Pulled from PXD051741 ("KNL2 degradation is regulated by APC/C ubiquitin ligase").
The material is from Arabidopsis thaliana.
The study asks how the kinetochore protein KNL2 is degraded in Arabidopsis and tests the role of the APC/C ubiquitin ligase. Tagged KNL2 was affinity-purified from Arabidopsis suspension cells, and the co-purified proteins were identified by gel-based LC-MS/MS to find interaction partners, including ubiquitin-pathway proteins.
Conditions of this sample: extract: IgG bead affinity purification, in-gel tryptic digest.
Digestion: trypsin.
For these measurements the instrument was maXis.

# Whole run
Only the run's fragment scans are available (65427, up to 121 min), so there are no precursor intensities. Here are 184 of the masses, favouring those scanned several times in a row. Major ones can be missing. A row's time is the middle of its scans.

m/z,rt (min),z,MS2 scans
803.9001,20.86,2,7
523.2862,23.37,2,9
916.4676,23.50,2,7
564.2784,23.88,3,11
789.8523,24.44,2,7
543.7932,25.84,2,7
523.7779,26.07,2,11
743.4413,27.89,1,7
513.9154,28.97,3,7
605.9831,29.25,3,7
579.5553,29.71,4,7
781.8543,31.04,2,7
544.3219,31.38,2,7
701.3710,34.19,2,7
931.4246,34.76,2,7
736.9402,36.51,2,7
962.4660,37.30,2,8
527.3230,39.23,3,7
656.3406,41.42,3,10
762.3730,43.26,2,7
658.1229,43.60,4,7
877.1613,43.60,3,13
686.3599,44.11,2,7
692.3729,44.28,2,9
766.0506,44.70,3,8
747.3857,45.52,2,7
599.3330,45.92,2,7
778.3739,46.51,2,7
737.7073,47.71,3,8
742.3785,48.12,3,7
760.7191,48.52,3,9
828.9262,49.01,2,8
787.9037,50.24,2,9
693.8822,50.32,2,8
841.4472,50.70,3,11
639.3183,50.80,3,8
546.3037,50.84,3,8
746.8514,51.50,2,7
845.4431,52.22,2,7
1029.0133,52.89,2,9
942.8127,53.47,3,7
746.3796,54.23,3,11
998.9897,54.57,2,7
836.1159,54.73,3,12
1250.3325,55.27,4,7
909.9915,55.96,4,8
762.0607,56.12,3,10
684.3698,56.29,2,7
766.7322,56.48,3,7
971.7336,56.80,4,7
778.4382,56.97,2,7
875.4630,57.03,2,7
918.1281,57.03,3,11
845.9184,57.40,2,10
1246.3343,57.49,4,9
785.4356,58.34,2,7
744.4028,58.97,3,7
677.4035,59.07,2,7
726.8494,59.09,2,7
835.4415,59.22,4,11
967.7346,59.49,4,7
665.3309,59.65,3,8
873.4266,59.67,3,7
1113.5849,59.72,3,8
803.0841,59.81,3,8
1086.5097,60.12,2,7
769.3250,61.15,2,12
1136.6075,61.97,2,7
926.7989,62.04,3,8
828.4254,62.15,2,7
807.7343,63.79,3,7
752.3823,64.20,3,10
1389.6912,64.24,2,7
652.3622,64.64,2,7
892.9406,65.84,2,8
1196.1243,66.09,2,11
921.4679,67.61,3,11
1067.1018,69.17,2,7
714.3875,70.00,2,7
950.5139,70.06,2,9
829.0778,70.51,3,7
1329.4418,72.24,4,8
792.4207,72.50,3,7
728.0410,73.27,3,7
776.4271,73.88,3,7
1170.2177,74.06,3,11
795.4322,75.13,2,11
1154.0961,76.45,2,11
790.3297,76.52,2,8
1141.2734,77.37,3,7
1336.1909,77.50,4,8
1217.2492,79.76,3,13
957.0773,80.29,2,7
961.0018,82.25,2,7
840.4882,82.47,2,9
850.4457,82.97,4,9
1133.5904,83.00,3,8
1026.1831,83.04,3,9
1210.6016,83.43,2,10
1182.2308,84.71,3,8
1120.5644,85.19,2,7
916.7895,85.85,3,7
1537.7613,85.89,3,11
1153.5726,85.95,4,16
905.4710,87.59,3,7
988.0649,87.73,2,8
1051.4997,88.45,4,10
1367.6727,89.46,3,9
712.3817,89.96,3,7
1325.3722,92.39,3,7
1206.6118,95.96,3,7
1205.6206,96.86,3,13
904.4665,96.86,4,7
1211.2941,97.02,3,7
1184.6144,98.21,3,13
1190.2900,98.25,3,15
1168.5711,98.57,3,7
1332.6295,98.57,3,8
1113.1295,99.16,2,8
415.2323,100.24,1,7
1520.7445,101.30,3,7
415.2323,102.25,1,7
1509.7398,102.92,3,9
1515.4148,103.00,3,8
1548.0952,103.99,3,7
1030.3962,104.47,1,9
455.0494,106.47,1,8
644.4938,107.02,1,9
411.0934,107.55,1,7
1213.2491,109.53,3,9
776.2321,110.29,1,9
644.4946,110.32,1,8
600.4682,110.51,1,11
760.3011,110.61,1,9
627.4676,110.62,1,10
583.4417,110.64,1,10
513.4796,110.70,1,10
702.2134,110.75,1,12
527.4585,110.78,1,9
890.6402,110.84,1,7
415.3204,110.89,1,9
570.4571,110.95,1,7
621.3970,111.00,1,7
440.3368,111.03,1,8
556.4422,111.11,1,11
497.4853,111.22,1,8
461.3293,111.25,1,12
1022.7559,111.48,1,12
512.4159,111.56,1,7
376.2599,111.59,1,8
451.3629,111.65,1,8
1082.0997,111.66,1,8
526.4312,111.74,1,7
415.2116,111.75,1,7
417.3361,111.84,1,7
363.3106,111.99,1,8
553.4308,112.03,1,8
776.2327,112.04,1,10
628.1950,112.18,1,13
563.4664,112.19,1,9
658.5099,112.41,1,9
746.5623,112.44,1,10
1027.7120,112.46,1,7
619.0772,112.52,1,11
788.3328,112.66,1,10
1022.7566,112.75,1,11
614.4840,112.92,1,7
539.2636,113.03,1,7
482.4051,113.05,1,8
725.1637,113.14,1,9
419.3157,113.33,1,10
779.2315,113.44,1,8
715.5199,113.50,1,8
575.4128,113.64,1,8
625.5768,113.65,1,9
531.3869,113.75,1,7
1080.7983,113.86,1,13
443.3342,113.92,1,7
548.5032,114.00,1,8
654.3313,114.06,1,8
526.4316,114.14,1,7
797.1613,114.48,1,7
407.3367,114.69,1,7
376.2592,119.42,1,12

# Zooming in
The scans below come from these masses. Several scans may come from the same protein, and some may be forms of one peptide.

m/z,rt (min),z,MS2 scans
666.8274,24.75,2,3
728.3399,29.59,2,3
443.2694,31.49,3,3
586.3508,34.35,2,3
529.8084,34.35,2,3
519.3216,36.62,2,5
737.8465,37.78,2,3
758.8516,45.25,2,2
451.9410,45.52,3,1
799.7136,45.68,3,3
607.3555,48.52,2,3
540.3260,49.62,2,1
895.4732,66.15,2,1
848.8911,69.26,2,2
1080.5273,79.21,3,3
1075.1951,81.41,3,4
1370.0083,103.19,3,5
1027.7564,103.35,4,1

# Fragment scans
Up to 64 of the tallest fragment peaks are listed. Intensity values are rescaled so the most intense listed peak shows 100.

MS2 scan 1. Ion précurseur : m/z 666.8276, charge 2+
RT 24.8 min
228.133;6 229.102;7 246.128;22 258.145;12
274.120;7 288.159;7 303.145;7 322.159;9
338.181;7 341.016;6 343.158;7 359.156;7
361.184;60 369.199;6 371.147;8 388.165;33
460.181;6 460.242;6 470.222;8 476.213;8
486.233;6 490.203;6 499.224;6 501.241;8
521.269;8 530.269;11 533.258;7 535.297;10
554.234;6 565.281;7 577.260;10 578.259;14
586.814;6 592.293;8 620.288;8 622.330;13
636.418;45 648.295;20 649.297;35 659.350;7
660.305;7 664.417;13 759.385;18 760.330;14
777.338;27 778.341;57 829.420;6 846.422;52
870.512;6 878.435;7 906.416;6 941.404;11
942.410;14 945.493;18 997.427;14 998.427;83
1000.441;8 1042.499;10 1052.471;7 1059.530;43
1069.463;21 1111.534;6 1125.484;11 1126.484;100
Ions assigned: y4 535.297, y5 +S 622.330, y6 +H 759.385, y7 +S 846.422, y8 +V 945.493, y9 +N 1059.530, y9++ 530.269, y10++ +I 586.814, b2 +C[Carbamidomethyl]I 274.120, b3 +N 388.165, y9-NH3 1042.499, y9-H2O++ 521.269, a2 246.128, int(FVN) 361.184
Plausible peptides:
#1 C[Carbamidomethyl]INVSHSFVNR (0.99)

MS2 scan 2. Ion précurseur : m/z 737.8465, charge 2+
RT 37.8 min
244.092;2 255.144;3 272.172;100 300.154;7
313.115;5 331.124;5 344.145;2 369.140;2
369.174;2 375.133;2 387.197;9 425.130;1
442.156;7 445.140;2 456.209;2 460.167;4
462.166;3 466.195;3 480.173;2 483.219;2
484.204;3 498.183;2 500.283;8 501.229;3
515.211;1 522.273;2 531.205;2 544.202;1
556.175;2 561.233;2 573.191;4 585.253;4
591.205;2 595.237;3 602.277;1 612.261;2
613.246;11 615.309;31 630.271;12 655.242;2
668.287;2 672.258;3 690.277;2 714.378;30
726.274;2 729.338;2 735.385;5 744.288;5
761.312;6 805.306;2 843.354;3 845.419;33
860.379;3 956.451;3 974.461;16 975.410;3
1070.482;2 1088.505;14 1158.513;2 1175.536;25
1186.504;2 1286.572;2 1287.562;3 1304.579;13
Ions assigned: y2 +PR 272.172, y3 +D 387.197, y4 +I 500.283, y5 +D 615.309, y6 +V 714.378, y7 +M 845.419, y8 +E 974.461, y10 +SN 1175.536, y11 +E 1304.579, b3 +AVE 300.154, b5 +SN 501.229, b6 +E 630.271, b7 +M 761.312, b8 +V 860.379, b9 +D 975.410, b10 +I 1088.505, y2-NH3 255.144, y8-H2O 956.451, y10-NH3 1158.513, y11-H2O 1286.572, y11-NH3 1287.562, b4-H2O 369.174, b5-H2O 483.219, b5-NH3 484.204, b6-H2O 612.261, b6-NH3 613.246, b7-NH3 744.288, b8-NH3 843.354, b10-H2O 1070.482, b11-NH3 1186.504, a6 602.277, p-NH3++ 729.338, int(NE) 244.092, int(ESN-H2O) 313.115, int(ESN) 331.124, int(DID) 344.145, int(NEM) 375.133, int(ESNE) 460.167, int(SNEM) 462.166
Plausible peptides:
#1 AVESNEMVDIDPR (0.99)

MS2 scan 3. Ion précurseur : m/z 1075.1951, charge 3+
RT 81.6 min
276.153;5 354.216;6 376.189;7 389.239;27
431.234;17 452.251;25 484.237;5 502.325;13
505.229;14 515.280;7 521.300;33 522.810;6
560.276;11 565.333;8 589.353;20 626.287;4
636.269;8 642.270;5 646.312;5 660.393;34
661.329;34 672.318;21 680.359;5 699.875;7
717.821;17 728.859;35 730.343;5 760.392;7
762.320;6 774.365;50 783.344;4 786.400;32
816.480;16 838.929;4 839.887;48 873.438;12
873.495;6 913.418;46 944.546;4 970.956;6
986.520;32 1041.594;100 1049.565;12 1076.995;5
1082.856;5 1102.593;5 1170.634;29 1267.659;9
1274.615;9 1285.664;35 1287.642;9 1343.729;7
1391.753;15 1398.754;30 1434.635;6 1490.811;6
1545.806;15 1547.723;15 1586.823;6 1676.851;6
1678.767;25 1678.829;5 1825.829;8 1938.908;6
Ions assigned: y2 +EK 276.153, y3 +L 389.239, y4 +I 502.325, y5 +S 589.353, y6 +A 660.393, y8 +GV 816.480, y9 +Q 944.546, y10 +P 1041.594, y10++ 521.300, y11 +E 1170.634, y12 +D 1285.664, y13 +L 1398.754, y13++ 699.875, y14 +F 1545.806, y15 +M 1676.851, y15++ 838.929, b7 786.400, b8 +S 873.438, b9 +I 986.520, b11 +C[Carbamidomethyl]Q 1274.615, b12 +C[Carbamidomethyl] 1434.635, b13 +L 1547.723, b14 +M 1678.767, b15 +F 1825.829, b16 +L 1938.908, y12-H2O 1267.659, int(FLD) 376.189, int(FLDE) 505.229
Plausible peptides:
#1 LPSPDYLSIC[Carbamidomethyl]QC[Carbamidomethyl]LMFLDEPQGVASILEK (0.98)

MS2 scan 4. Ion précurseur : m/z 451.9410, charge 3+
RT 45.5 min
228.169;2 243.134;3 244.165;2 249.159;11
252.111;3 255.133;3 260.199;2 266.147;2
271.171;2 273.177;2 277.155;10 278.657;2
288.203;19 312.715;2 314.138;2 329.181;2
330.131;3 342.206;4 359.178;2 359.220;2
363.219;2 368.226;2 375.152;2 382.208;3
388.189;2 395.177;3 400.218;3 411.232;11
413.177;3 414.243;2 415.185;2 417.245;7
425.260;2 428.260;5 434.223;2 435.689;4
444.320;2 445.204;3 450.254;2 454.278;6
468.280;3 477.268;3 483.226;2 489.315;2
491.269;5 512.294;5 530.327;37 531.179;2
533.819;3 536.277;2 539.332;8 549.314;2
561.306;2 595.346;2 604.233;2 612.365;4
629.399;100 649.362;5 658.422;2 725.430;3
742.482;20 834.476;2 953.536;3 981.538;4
Ions assigned: no assignments
Plausible peptides: unidentified

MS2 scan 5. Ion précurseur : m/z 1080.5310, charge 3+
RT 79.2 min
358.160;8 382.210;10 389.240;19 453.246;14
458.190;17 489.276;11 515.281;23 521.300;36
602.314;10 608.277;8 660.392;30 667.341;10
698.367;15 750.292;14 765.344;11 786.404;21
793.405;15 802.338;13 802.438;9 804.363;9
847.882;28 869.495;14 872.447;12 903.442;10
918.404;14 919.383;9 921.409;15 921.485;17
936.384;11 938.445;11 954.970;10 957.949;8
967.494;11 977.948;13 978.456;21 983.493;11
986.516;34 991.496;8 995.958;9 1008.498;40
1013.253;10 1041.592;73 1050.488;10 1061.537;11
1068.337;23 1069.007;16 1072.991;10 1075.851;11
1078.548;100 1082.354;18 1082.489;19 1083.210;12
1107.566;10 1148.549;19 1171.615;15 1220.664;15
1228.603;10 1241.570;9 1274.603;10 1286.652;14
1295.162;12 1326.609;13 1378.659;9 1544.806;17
Against scan 3, the neutral mass is about 16.01 Da heavier. Recurring here: that scan's b7, b9, b11, y3, y6, y10 and y10++.
Ions assigned: y3 +LEK 389.240, y6 +ASI 660.392, y10 1041.592, y10++ 521.300, y17++ 983.493, b7 786.404, b9 +SI 986.516, b11 +C[Carbamidomethyl]Q 1274.603, int(LDE) 358.160, int(PQGV) 382.210, int(PQGVA) 453.246
Plausible peptides:
#1 LPSPDYLSIC[Carbamidomethyl]QC[Carbamidomethyl]LM[Oxidation]FLDEPQGVASILEK (0.60)

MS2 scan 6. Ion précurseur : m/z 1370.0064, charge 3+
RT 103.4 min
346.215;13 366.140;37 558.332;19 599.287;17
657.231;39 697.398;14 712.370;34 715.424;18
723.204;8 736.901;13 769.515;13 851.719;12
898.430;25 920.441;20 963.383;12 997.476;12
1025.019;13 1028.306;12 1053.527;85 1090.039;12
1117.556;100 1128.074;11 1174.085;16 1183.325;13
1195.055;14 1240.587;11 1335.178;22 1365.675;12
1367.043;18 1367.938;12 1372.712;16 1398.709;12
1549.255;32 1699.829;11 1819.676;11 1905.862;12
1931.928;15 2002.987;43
Ions assigned: y18++ 1025.019, y19++ +G 1053.527, y21++ +GA 1117.556, y22++ +L 1174.085, y29++ 1549.255, b4 599.287, b5 +L 712.370, b7 +GE 898.430, b10 +LND 1240.587, b17 1931.928, b18 +A 2002.987
Plausible peptides:
#1 [Delta:H(2)C(2)]-VFYYLGELNDSLSYALGAGPLFDVSEDSDYVHTLLAK (0.40)

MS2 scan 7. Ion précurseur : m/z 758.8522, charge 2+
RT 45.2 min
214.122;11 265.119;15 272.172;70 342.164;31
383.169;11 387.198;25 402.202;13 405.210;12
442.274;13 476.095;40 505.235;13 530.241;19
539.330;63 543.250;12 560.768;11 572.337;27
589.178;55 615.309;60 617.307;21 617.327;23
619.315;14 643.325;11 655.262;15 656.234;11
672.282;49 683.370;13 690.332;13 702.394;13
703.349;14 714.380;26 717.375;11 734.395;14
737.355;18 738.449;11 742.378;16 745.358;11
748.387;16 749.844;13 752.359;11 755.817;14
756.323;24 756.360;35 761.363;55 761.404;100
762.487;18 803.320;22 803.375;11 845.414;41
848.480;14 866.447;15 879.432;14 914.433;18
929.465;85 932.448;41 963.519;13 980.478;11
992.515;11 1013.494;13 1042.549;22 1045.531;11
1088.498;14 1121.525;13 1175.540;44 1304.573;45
Against scan 2, this peptide measures about 42.01 Da heavier. The peaks in common include scan 2's y2, y3, y5, y6, y7, y10 and y11. Moved by the same mass: that scan's b3 to 342.164, b6 to 672.282, b7 to 803.320.
Ions assigned: y2 +PR 272.172, y3 +D 387.198, y5 +DI 615.309, y6 +V 714.380, y7 +M 845.414, y9 +NE 1088.498, y10 +S 1175.540, y11 +E 1304.573, b3 +[Acetyl]-AVE 342.164, b6 +SNE 672.282, b7 +M 803.320, b6-NH3 655.262, p-H2O++ 749.844
Plausible peptides:
#1 [Acetyl]-AVESNEMVDIDPR (0.80)

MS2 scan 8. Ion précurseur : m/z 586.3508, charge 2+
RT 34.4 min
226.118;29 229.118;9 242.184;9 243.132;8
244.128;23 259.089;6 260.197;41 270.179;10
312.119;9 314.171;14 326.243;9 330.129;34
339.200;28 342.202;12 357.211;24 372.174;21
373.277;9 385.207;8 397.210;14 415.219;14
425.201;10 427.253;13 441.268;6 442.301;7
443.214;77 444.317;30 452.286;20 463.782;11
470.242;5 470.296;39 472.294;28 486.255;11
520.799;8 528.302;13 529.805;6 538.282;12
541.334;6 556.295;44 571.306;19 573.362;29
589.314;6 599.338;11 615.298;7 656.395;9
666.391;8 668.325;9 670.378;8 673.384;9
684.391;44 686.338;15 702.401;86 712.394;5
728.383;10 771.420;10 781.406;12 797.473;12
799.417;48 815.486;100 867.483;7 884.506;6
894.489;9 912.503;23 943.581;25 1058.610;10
Ions assigned: y2 +IK 260.197, y3 +I 373.277, y4 +A 444.317, y5 +E 573.362, y6 +E 702.401, y7 +L 815.486, y8 +K 943.581, y8++ 472.294, y9 +D 1058.610, y9++ 529.805, b2 +LD 229.118, b3 +K 357.211, b4 +L 470.296, b5 +E 599.338, b6 +E 728.383, b7 +A 799.417, b8 +I 912.503, y2-H2O 242.184, y6-H2O 684.391, y7-H2O 797.473, y8-NH3++ 463.782, y9-H2O++ 520.799, b3-H2O 339.200, b4-H2O 452.286, b7-H2O 781.406, b8-H2O 894.489, a4 442.301, a7 771.420, a8 884.506, int(LE) 243.132, int(DK) 244.128, int(EEA-H2O) 312.119, int(EAI) 314.171, int(EEA) 330.129, int(LEE) 372.174, int(EAII) 427.253, int(LEEA) 443.214, int(DKLE) 486.255
Plausible peptides:
#1 LDKLEEAIIK (0.99)

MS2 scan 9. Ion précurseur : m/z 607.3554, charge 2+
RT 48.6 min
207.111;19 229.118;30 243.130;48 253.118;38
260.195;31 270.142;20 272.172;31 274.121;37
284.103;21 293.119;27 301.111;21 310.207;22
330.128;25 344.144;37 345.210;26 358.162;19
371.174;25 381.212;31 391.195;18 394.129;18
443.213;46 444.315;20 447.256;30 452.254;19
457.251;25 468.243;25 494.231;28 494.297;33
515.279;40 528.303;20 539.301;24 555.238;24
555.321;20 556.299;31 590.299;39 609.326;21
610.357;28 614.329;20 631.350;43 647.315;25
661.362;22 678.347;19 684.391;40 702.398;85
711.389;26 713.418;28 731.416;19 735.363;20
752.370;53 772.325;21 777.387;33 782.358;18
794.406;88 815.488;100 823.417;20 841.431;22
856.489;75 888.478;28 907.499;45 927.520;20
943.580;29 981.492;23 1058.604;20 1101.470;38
Compared with scan 8, this peptide measures about 42.01 Da heavier. Shared peaks include that scan's y2, y4, y6, y7, y8 and y9. Moved by the same mass: that scan's b7 to 841.431.
Ions assigned: y2 +IK 260.195, y4 +AI 444.315, y6 +EE 702.398, y7 +L 815.488, y8 +K 943.580, y9 +D 1058.604, b7 841.431, y6-H2O 684.391, b2-H2O 253.118, b3-H2O 381.212, b4-H2O 494.297, b6-H2O 752.370, b7-H2O 823.417, a2 243.130, int(EEA) 330.128, int(LEEA) 443.213
Plausible peptides:
#1 [Acetyl]-LDKLEEAIIK (0.85)

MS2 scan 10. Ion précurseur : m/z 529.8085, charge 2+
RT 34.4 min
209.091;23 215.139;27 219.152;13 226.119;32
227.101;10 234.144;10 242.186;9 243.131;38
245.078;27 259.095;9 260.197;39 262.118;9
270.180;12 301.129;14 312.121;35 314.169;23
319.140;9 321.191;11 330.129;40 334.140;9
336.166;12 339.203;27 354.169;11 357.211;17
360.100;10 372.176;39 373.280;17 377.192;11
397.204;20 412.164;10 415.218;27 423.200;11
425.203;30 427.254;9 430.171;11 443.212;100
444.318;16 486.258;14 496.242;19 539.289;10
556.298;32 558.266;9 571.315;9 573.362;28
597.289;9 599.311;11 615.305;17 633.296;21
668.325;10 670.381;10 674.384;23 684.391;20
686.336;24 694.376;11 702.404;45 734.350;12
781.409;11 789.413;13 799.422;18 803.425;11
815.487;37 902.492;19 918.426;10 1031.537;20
Compared with scan 8, this peptide measures about 113.08 Da lighter. Shared peaks include scan 8's y2, y3, y4, y5, y6 and y7. Moved by the same mass: scan 8's b4 to 357.211 (b3 here), b5 to 486.258 (b4 here), b6 to 615.305 (b5 here), b7 to 686.336 (b6 here), b8 to 799.422 (b7 here).
Ions assigned: y2 +IK 260.197, y3 +I 373.280, y4 +A 444.318, y5 +E 573.362, y6 +E 702.404, y7 +L 815.487, b3 +DKL 357.211, b4 +E 486.258, b5 +E 615.305, b6 +A 686.336, b7 +I 799.422, y2-H2O 242.186, y6-H2O 684.391, b2-H2O 226.119, b2-NH3 227.101, b3-H2O 339.203, b5-H2O 597.289, b6-H2O 668.325, b7-H2O 781.409, int(EEA-H2O) 312.121, int(EAI) 314.169, int(EEA) 330.129, int(LEE-H2O) 354.169, int(LEE) 372.176, int(EAII) 427.254, int(LEEA) 443.212
Plausible peptides:
#1 DKLEEAIIK (0.99)

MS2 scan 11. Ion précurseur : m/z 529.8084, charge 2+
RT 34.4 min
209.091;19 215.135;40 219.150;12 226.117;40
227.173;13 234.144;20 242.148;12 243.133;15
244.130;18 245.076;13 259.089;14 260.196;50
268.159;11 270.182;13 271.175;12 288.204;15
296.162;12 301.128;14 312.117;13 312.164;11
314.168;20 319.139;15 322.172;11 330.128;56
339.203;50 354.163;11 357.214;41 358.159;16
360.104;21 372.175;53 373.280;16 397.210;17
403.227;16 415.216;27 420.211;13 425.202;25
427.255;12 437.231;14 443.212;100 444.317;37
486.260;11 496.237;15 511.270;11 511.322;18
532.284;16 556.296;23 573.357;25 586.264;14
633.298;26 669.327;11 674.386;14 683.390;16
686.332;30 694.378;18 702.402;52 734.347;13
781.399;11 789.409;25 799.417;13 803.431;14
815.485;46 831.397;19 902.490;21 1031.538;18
The same precursor as scan 10 and at about the same time. Recurring here: scan 10's b6, b7, y2, y3, y4, y5, y6 and y7.
Ions assigned: y2 +IK 260.196, y3 +I 373.280, y4 +A 444.317, y5 +E 573.357, y6 +E 702.402, y7 +L 815.485, b2 +DK 244.130, b3 +L 357.214, b6 +EEA 686.332, b7 +I 799.417, b2-H2O 226.117, b3-H2O 339.203, int(EAI-H2O) 296.162, int(EEA-H2O) 312.117, int(EAI) 314.168, int(EEA) 330.128, int(LEE-H2O) 354.163, int(LEE) 372.175, int(EAII) 427.255, int(LEEA) 443.212
Plausible peptides:
#1 DKLEEAIIK (0.99)

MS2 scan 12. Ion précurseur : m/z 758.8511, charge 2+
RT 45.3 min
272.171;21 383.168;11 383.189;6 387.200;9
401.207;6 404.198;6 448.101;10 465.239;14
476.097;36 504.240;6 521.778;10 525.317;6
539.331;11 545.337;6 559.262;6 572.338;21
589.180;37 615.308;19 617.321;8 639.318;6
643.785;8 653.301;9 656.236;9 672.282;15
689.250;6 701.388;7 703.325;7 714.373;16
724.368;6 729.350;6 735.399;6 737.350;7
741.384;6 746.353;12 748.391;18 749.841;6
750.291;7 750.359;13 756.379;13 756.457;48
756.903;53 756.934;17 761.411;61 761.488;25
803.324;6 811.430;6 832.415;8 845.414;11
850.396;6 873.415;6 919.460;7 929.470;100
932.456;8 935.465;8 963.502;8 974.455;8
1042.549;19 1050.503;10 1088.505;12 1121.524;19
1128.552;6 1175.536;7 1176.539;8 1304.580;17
Relative to scan 2, the neutral mass is about 42.01 Da heavier. Shared peaks include that scan's y2, y3, y5, y6, y7, y8, y10 and y11. Moved by the same mass: scan 2's b6 to 672.282, b7 to 803.324.
Ions assigned: y2 +PR 272.171, y3 +D 387.200, y5 +DI 615.308, y6 +V 714.373, y7 +M 845.414, y8 +E 974.455, y9 +N 1088.505, y10 +S 1175.536, y11 +E 1304.580, b6 672.282, b7 +M 803.324, y11-H2O++ 643.785, p-H2O++ 749.841, y10 13C 1176.539
Plausible peptides:
#1 [Acetyl]-AVESNEMVDIDPR (0.80)

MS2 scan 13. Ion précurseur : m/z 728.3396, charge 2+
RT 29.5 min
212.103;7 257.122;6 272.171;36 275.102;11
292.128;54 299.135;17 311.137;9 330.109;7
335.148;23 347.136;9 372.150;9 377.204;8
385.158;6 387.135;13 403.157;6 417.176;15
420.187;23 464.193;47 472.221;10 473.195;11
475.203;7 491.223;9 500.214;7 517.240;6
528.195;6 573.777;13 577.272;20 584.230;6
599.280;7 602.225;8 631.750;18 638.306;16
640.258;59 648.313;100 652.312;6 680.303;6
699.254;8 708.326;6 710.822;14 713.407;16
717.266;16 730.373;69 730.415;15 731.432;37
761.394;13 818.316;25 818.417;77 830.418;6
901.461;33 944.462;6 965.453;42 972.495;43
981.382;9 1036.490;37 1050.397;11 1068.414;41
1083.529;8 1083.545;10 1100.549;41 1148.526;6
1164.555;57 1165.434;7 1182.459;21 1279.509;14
Ions assigned: y2 +C[Carbamidomethyl]R 335.148, y3 +E 464.193, y4 +I 577.272, y5 +A 648.313, y6 +I 761.394, y7 +G 818.417, y8 +M[Oxidation] 965.453, y9 +A 1036.490, y10 +Q 1164.555, b2 +YQ 292.128, b3 +Q 420.187, b4 +A 491.223, y9-CH4SO 972.495, y10-CH4SO 1100.549, y10-H2O++ 573.777, b2-NH3 275.102, b3-NH3 403.157, int(QQ) 257.122, int(QAM[Oxidation]) 347.136
Plausible peptides:
#1 YQQAM[Oxidation]GIAIEC[Carbamidomethyl]R (0.99)

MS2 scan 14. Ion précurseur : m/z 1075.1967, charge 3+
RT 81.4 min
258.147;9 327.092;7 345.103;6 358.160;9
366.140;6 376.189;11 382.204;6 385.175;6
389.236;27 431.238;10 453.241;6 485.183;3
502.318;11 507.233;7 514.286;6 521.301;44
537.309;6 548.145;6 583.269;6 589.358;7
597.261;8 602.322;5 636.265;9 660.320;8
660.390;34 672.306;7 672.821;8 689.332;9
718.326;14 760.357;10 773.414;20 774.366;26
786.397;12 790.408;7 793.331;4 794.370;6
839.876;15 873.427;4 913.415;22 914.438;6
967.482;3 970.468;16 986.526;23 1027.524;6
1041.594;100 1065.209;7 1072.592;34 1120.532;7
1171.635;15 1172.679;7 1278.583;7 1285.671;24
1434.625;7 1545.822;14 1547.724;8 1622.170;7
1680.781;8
The same precursor as scan 3 and at about the same time. Shared peaks include that scan's y3, y4, y5, y6, y10, y10++, y12 and y14.
Ions assigned: y3 +LEK 389.236, y4 +I 502.318, y5 +S 589.358, y6 +A 660.390, y10 1041.594, y10++ 521.301, y12 +DE 1285.671, y14 +FL 1545.822, y14++ 773.414, b7 786.397, b8 +S 873.427, b9 +I 986.526, b12 +C[Carbamidomethyl]QC[Carbamidomethyl] 1434.625, b13 +L 1547.724, y2-H2O 258.147, int(LDE) 358.160, int(FLD) 376.189
Plausible peptides:
#1 LPSPDYLSIC[Carbamidomethyl]QC[Carbamidomethyl]LMFLDEPQGVASILEK (0.90)

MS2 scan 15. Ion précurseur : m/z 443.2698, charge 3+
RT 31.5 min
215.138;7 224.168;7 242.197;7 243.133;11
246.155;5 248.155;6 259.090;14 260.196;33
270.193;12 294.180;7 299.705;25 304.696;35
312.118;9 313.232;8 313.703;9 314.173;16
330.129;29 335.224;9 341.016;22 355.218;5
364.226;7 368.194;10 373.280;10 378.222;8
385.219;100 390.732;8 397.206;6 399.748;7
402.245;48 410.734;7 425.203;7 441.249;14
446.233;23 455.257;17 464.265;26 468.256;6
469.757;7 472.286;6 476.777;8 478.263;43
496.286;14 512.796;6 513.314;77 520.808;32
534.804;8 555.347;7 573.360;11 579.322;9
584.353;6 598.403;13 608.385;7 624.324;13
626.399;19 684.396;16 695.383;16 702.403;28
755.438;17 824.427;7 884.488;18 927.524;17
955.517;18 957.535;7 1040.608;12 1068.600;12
Against scan 8, this peptide measures about 156.10 Da heavier. The peaks in common include that scan's y2, y3, y5 and y6. Moved by the same mass: that scan's b2 to 385.219 (b3 here), b3 to 513.314 (b4 here), b4 to 626.399 (b5 here), b5 to 755.438 (b6 here), b6 to 884.488 (b7 here).
Ions assigned: y2 +IK 260.196, y3 +I 373.280, y5 +EA 573.360, y6 +E 702.403, b2 +RL 270.193, b3 +D 385.219, b4 +K 513.314, b5 +L 626.399, b5++ 313.703, b6 +E 755.438, b6++ 378.222, b7 +E 884.488, b8 +A 955.517, b8++ 478.263, b9 +I 1068.600, b9++ 534.804, y5-H2O 555.347, y6-H2O 684.396, y9-H2O 1040.608, y9-H2O++ 520.808, b3-NH3 368.194, b4-NH3 496.286, b4-H2O++ 248.155, b5-H2O 608.385, b5-H2O++ 304.696, a2 242.197, a5 598.403, a8 927.524, int(LE-CO) 215.138, int(LE) 243.133, int(EE) 259.090, int(EEA-H2O) 312.118, int(EAI) 314.173, int(EEA) 330.129
Plausible peptides:
#1 RLDKLEEAIIK (0.99)

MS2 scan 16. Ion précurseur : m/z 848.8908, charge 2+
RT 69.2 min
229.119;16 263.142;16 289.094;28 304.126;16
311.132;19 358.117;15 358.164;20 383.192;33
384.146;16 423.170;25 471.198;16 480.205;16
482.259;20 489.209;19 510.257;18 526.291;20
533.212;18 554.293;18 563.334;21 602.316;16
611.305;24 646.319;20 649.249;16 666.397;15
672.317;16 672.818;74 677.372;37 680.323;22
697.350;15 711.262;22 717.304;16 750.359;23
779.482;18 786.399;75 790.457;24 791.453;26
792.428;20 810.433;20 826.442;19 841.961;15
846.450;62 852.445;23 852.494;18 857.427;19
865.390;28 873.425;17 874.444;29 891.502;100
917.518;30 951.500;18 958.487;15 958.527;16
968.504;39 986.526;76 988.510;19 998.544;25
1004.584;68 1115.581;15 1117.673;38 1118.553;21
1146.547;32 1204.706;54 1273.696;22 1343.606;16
Against scan 3, this peptide measures about 1526.80 Da lighter. Recurring here: that scan's b7, b8 and b9.
Ions assigned: y2 +LM 263.142, y3 +C[Carbamidomethyl] 423.170, y5 +C[Carbamidomethyl]Q 711.262, b5 510.257, b7 +YL 786.399, b8 +S 873.425, b9 +I 986.526, b10 +C[Carbamidomethyl] 1146.547, b9-H2O 968.504, a5 482.259, a9 958.527, a10 1118.553
Plausible peptides:
#1 LPSPDYLSIC[Carbamidomethyl]QC[Carbamidomethyl]LM (0.99)

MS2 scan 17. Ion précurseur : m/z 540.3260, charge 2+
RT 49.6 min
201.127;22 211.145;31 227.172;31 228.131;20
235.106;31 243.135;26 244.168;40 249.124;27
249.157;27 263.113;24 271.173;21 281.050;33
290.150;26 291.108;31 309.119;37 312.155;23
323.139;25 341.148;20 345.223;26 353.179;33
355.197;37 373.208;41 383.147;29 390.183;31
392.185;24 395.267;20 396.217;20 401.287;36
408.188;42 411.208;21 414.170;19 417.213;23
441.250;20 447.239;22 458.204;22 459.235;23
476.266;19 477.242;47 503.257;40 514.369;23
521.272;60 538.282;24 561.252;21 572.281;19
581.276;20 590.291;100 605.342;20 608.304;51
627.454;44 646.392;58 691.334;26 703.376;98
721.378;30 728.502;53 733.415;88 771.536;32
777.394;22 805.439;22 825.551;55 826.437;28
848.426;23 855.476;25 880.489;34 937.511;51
Ions assigned: y7 771.536, b2 +[Acetyl]-HE 309.119, b3 +V 408.188, b4 +L 521.272, b5 +S 608.304, b2-H2O 291.108, b4-H2O 503.257, b5-H2O 590.291, b6-H2O 703.376
Plausible peptides:
#1 [Acetyl]-HEVLSLLVK (0.45)

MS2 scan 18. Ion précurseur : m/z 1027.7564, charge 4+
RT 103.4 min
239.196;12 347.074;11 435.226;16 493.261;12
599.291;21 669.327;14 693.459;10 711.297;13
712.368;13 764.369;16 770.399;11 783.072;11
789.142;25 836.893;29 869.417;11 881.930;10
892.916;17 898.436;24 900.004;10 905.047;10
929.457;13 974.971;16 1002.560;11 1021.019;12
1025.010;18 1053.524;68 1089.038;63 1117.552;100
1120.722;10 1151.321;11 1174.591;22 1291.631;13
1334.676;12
Ions assigned: y18++ 1025.010, y19++ +G 1053.524, y20++ +A 1089.038, y21++ +G 1117.552, y22+++ +L 783.072, y25++ +SYA 1334.676, b4 599.291, b5 +L 712.368, b7 +GE 898.436, int(LSYA) 435.226
Plausible peptides:
#1 [Delta:H(2)C(2)]-VFYYLGELNDSLSYALGAGPLFDVSEDSDYVHTLLAK (0.40)

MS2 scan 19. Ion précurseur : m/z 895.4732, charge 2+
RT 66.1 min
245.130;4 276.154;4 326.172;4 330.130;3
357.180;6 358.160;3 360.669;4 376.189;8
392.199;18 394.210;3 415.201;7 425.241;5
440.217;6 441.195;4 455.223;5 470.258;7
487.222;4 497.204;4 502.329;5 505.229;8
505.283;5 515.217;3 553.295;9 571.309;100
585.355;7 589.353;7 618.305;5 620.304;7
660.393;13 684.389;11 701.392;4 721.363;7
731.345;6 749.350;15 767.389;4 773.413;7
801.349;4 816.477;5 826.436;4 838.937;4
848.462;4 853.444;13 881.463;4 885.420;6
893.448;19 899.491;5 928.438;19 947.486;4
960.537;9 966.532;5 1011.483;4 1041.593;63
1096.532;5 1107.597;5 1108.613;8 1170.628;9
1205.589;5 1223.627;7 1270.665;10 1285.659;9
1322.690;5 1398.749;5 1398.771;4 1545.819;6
Relative to scan 3, the neutral mass is about 1433.63 Da lighter. Recurring here: scan 3's y6, y8, y10, y11, y12, y13, y14 and y15++. Shifted by that mass: scan 3's b14 to 245.130 (b2 here), b15 to 392.199 (b3 here), b16 to 505.283 (b4 here).
Ions assigned: y2 +EK 276.154, y4 +IL 502.329, y5 +S 589.353, y6 +A 660.393, y8 +GV 816.477, y10 +PQ 1041.593, y11 +E 1170.628, y12 +D 1285.659, y13 +L 1398.749, y14 +F 1545.819, y14++ 773.413, y15++ +M 838.937, b2 +LM 245.130, b3 +F 392.199, b4 +L 505.283, b5 +D 620.304, b6 +E 749.350, b6-H2O 731.345, int(LDE) 358.160, int(FLDE) 505.229
Plausible peptides:
#1 LMFLDEPQGVASILEK (0.99)

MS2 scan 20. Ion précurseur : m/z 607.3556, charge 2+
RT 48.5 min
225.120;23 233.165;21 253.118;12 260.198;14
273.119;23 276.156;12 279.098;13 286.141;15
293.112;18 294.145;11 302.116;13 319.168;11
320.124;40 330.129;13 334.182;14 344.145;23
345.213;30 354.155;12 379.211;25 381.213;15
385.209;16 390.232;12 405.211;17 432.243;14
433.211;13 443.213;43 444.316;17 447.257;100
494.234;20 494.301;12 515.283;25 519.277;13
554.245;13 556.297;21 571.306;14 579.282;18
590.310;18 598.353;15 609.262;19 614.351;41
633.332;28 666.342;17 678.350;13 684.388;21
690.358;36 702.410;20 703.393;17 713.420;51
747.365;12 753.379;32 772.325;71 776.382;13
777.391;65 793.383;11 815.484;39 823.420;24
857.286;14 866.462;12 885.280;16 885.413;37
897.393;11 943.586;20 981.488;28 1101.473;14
Same precursor as scan 9 and at about the same time. Recurring here: that scan's y2, y4, y6, y7 and y8.
Ions assigned: y2 +IK 260.198, y4 +AI 444.316, y6 +EE 702.410, y7 +L 815.484, y8 +K 943.586, y6-H2O 684.388, b2-H2O 253.118, b3-H2O 381.213, b4-H2O 494.301, b6-NH3 753.379, b7-H2O 823.420, p-H2O++ 598.353
Plausible peptides:
#1 [Acetyl]-LDKLEEAIIK (0.75)

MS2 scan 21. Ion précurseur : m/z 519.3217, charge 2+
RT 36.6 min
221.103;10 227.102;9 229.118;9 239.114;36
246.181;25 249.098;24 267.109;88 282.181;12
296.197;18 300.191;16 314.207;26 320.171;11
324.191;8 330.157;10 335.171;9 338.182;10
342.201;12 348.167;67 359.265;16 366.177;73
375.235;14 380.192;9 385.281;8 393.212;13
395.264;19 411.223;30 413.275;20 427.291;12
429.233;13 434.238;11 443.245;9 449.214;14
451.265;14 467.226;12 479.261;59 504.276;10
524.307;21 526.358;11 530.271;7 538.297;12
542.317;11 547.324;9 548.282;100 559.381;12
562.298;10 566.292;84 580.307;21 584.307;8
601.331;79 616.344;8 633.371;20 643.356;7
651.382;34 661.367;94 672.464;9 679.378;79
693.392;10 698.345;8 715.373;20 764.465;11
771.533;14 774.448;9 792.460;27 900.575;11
Ions assigned: y2 +VK 246.181, y3 +L 359.265, y5 +SL 559.381, y6 +L 672.464, y7 +V 771.533, y8 +E 900.575, b2 +HE 267.109, b3 +V 366.177, b4 +L 479.261, b5 +S 566.292, b6 +L 679.378, b7 +L 792.460, b2-H2O 249.098, b3-H2O 348.167, b5-H2O 548.282, b6-H2O 661.367, b7-H2O 774.448, a2 239.114, a3 338.182, a4 451.265, a5 538.297, a6 651.382, a7 764.465, int(EV) 229.118, int(VLS-H2O) 282.181, int(LSL-H2O) 296.197, int(VLS) 300.191, int(LSL) 314.207, int(EVL-H2O) 324.191, int(EVL) 342.201, int(VLSL) 413.275, int(LSLL) 427.291, int(EVLS) 429.233
Plausible peptides:
#1 HEVLSLLVK (0.99)

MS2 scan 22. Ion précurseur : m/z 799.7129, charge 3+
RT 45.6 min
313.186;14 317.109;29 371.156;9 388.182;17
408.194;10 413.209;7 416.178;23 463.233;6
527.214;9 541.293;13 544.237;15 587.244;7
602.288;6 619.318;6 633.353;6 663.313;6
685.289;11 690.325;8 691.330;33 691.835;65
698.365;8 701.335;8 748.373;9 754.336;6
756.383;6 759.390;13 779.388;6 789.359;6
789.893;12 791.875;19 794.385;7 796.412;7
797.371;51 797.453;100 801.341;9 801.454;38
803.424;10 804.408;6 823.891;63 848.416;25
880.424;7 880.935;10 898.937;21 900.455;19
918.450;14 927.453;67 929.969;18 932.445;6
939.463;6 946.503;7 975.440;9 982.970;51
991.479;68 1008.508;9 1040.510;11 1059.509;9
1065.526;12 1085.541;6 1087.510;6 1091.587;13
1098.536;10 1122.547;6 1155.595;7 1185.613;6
Ions assigned: y6 759.390, y13++ 791.875, y14++ +L 848.416, y15++ +T 898.937, y16++ +G 927.453, y17++ +Q 991.479, b3 +SDN 317.109, b4 +V 416.178, b5 +Q 544.237, y10-NH3 1155.595, y16-H2O++ 918.450, y17-NH3++ 982.970, b5-NH3 527.214, a4 388.182
Plausible peptides:
#1 SDNVQGTLSYC[Carbamidomethyl]INVSHSFVNR (0.90)

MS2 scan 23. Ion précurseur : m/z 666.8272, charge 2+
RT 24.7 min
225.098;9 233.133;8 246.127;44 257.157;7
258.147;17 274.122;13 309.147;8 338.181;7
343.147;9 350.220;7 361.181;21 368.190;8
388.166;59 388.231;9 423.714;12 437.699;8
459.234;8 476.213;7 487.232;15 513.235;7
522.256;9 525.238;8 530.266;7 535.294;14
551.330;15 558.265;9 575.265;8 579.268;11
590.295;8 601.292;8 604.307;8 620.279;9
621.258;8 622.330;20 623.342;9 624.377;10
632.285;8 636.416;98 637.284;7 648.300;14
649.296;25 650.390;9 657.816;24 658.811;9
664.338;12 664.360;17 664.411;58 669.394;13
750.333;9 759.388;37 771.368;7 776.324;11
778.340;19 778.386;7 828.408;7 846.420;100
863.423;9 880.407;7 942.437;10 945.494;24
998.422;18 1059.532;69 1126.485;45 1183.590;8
The same precursor as scan 1 and at about the same time. Recurring here: that scan's b3, y4, y5, y6, y7, y8, y9 and y9++.
Ions assigned: y3 +VNR 388.231, y4 +F 535.294, y5 +S 622.330, y6 +H 759.388, y7 +S 846.420, y7++ 423.714, y8 +V 945.494, y9 +N 1059.532, y9++ 530.266, b2 +C[Carbamidomethyl]I 274.122, b3 +N 388.166, b4 +V 487.232, y7-H2O 828.408, a2 246.127, a4 459.234, p-H2O++ 657.816, int(SH) 225.098
Plausible peptides:
#1 C[Carbamidomethyl]INVSHSFVNR (0.99)

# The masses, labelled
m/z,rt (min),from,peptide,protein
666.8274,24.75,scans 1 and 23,C[Carbamidomethyl]INVSHSFVNR,RPN2A
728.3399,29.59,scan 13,YQQAM[Oxidation]GIAIEC[Carbamidomethyl]R,RPN2A (or a close relative)
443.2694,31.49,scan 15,RLDKLEEAIIK,RPN2A (or a close relative)
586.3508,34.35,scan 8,LDKLEEAIIK,RPN2A (or a close relative)
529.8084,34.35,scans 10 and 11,DKLEEAIIK,RPN2A (or a close relative)
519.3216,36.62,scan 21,HEVLSLLVK,RPN2A
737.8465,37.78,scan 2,AVESNEMVDIDPR,RPN2A
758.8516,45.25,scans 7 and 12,[Acetyl]-AVESNEMVDIDPR (uncertain),"RPN2A, if the peptide is right"
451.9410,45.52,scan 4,unknown,-
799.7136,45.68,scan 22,SDNVQGTLSYC[Carbamidomethyl]INVSHSFVNR,RPN2A
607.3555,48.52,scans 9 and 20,[Acetyl]-LDKLEEAIIK,RPN2A (or a close relative)
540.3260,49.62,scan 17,[Acetyl]-HEVLSLLVK (only a guess),"RPN2A, if the peptide is right"
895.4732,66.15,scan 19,LMFLDEPQGVASILEK,RPN2A (or a close relative)
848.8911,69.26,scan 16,LPSPDYLSIC[Carbamidomethyl]QC[Carbamidomethyl]LM,RPN2A
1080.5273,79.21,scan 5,LPSPDYLSIC[Carbamidomethyl]QC[Carbamidomethyl]LM[Oxidation]FLDEPQGVASILEK (uncertain),"RPN2A, if the peptide is right"
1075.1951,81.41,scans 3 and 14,LPSPDYLSIC[Carbamidomethyl]QC[Carbamidomethyl]LMFLDEPQGVASILEK,RPN2A
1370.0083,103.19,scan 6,[Delta:H(2)C(2)]-VFYYLGELNDSLSYALGAGPLFDVSEDSDYVHTLLAK (only a guess),"RPN2A, if the peptide is right"
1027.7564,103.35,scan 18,[Delta:H(2)C(2)]-VFYYLGELNDSLSYALGAGPLFDVSEDSDYVHTLLAK (only a guess),"RPN2A, if the peptide is right"

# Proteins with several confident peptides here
- Scans 1, 2, 3, 8, 9, 10, 11, 13, 14, 15, 16, 19, 21, 22 and 23: 11 peptides of 26S proteasome non-ATPase regulatory subunit 1 homolog A (RPN2A, O48844). These scans cover residues 121-133, 151-194, 199-207 and 212-239 of its 1004 residues. 5 of the peptides could also come from a close relative. Scans 5, 6, 7, 12, 17, 18 and 20 may belong here too.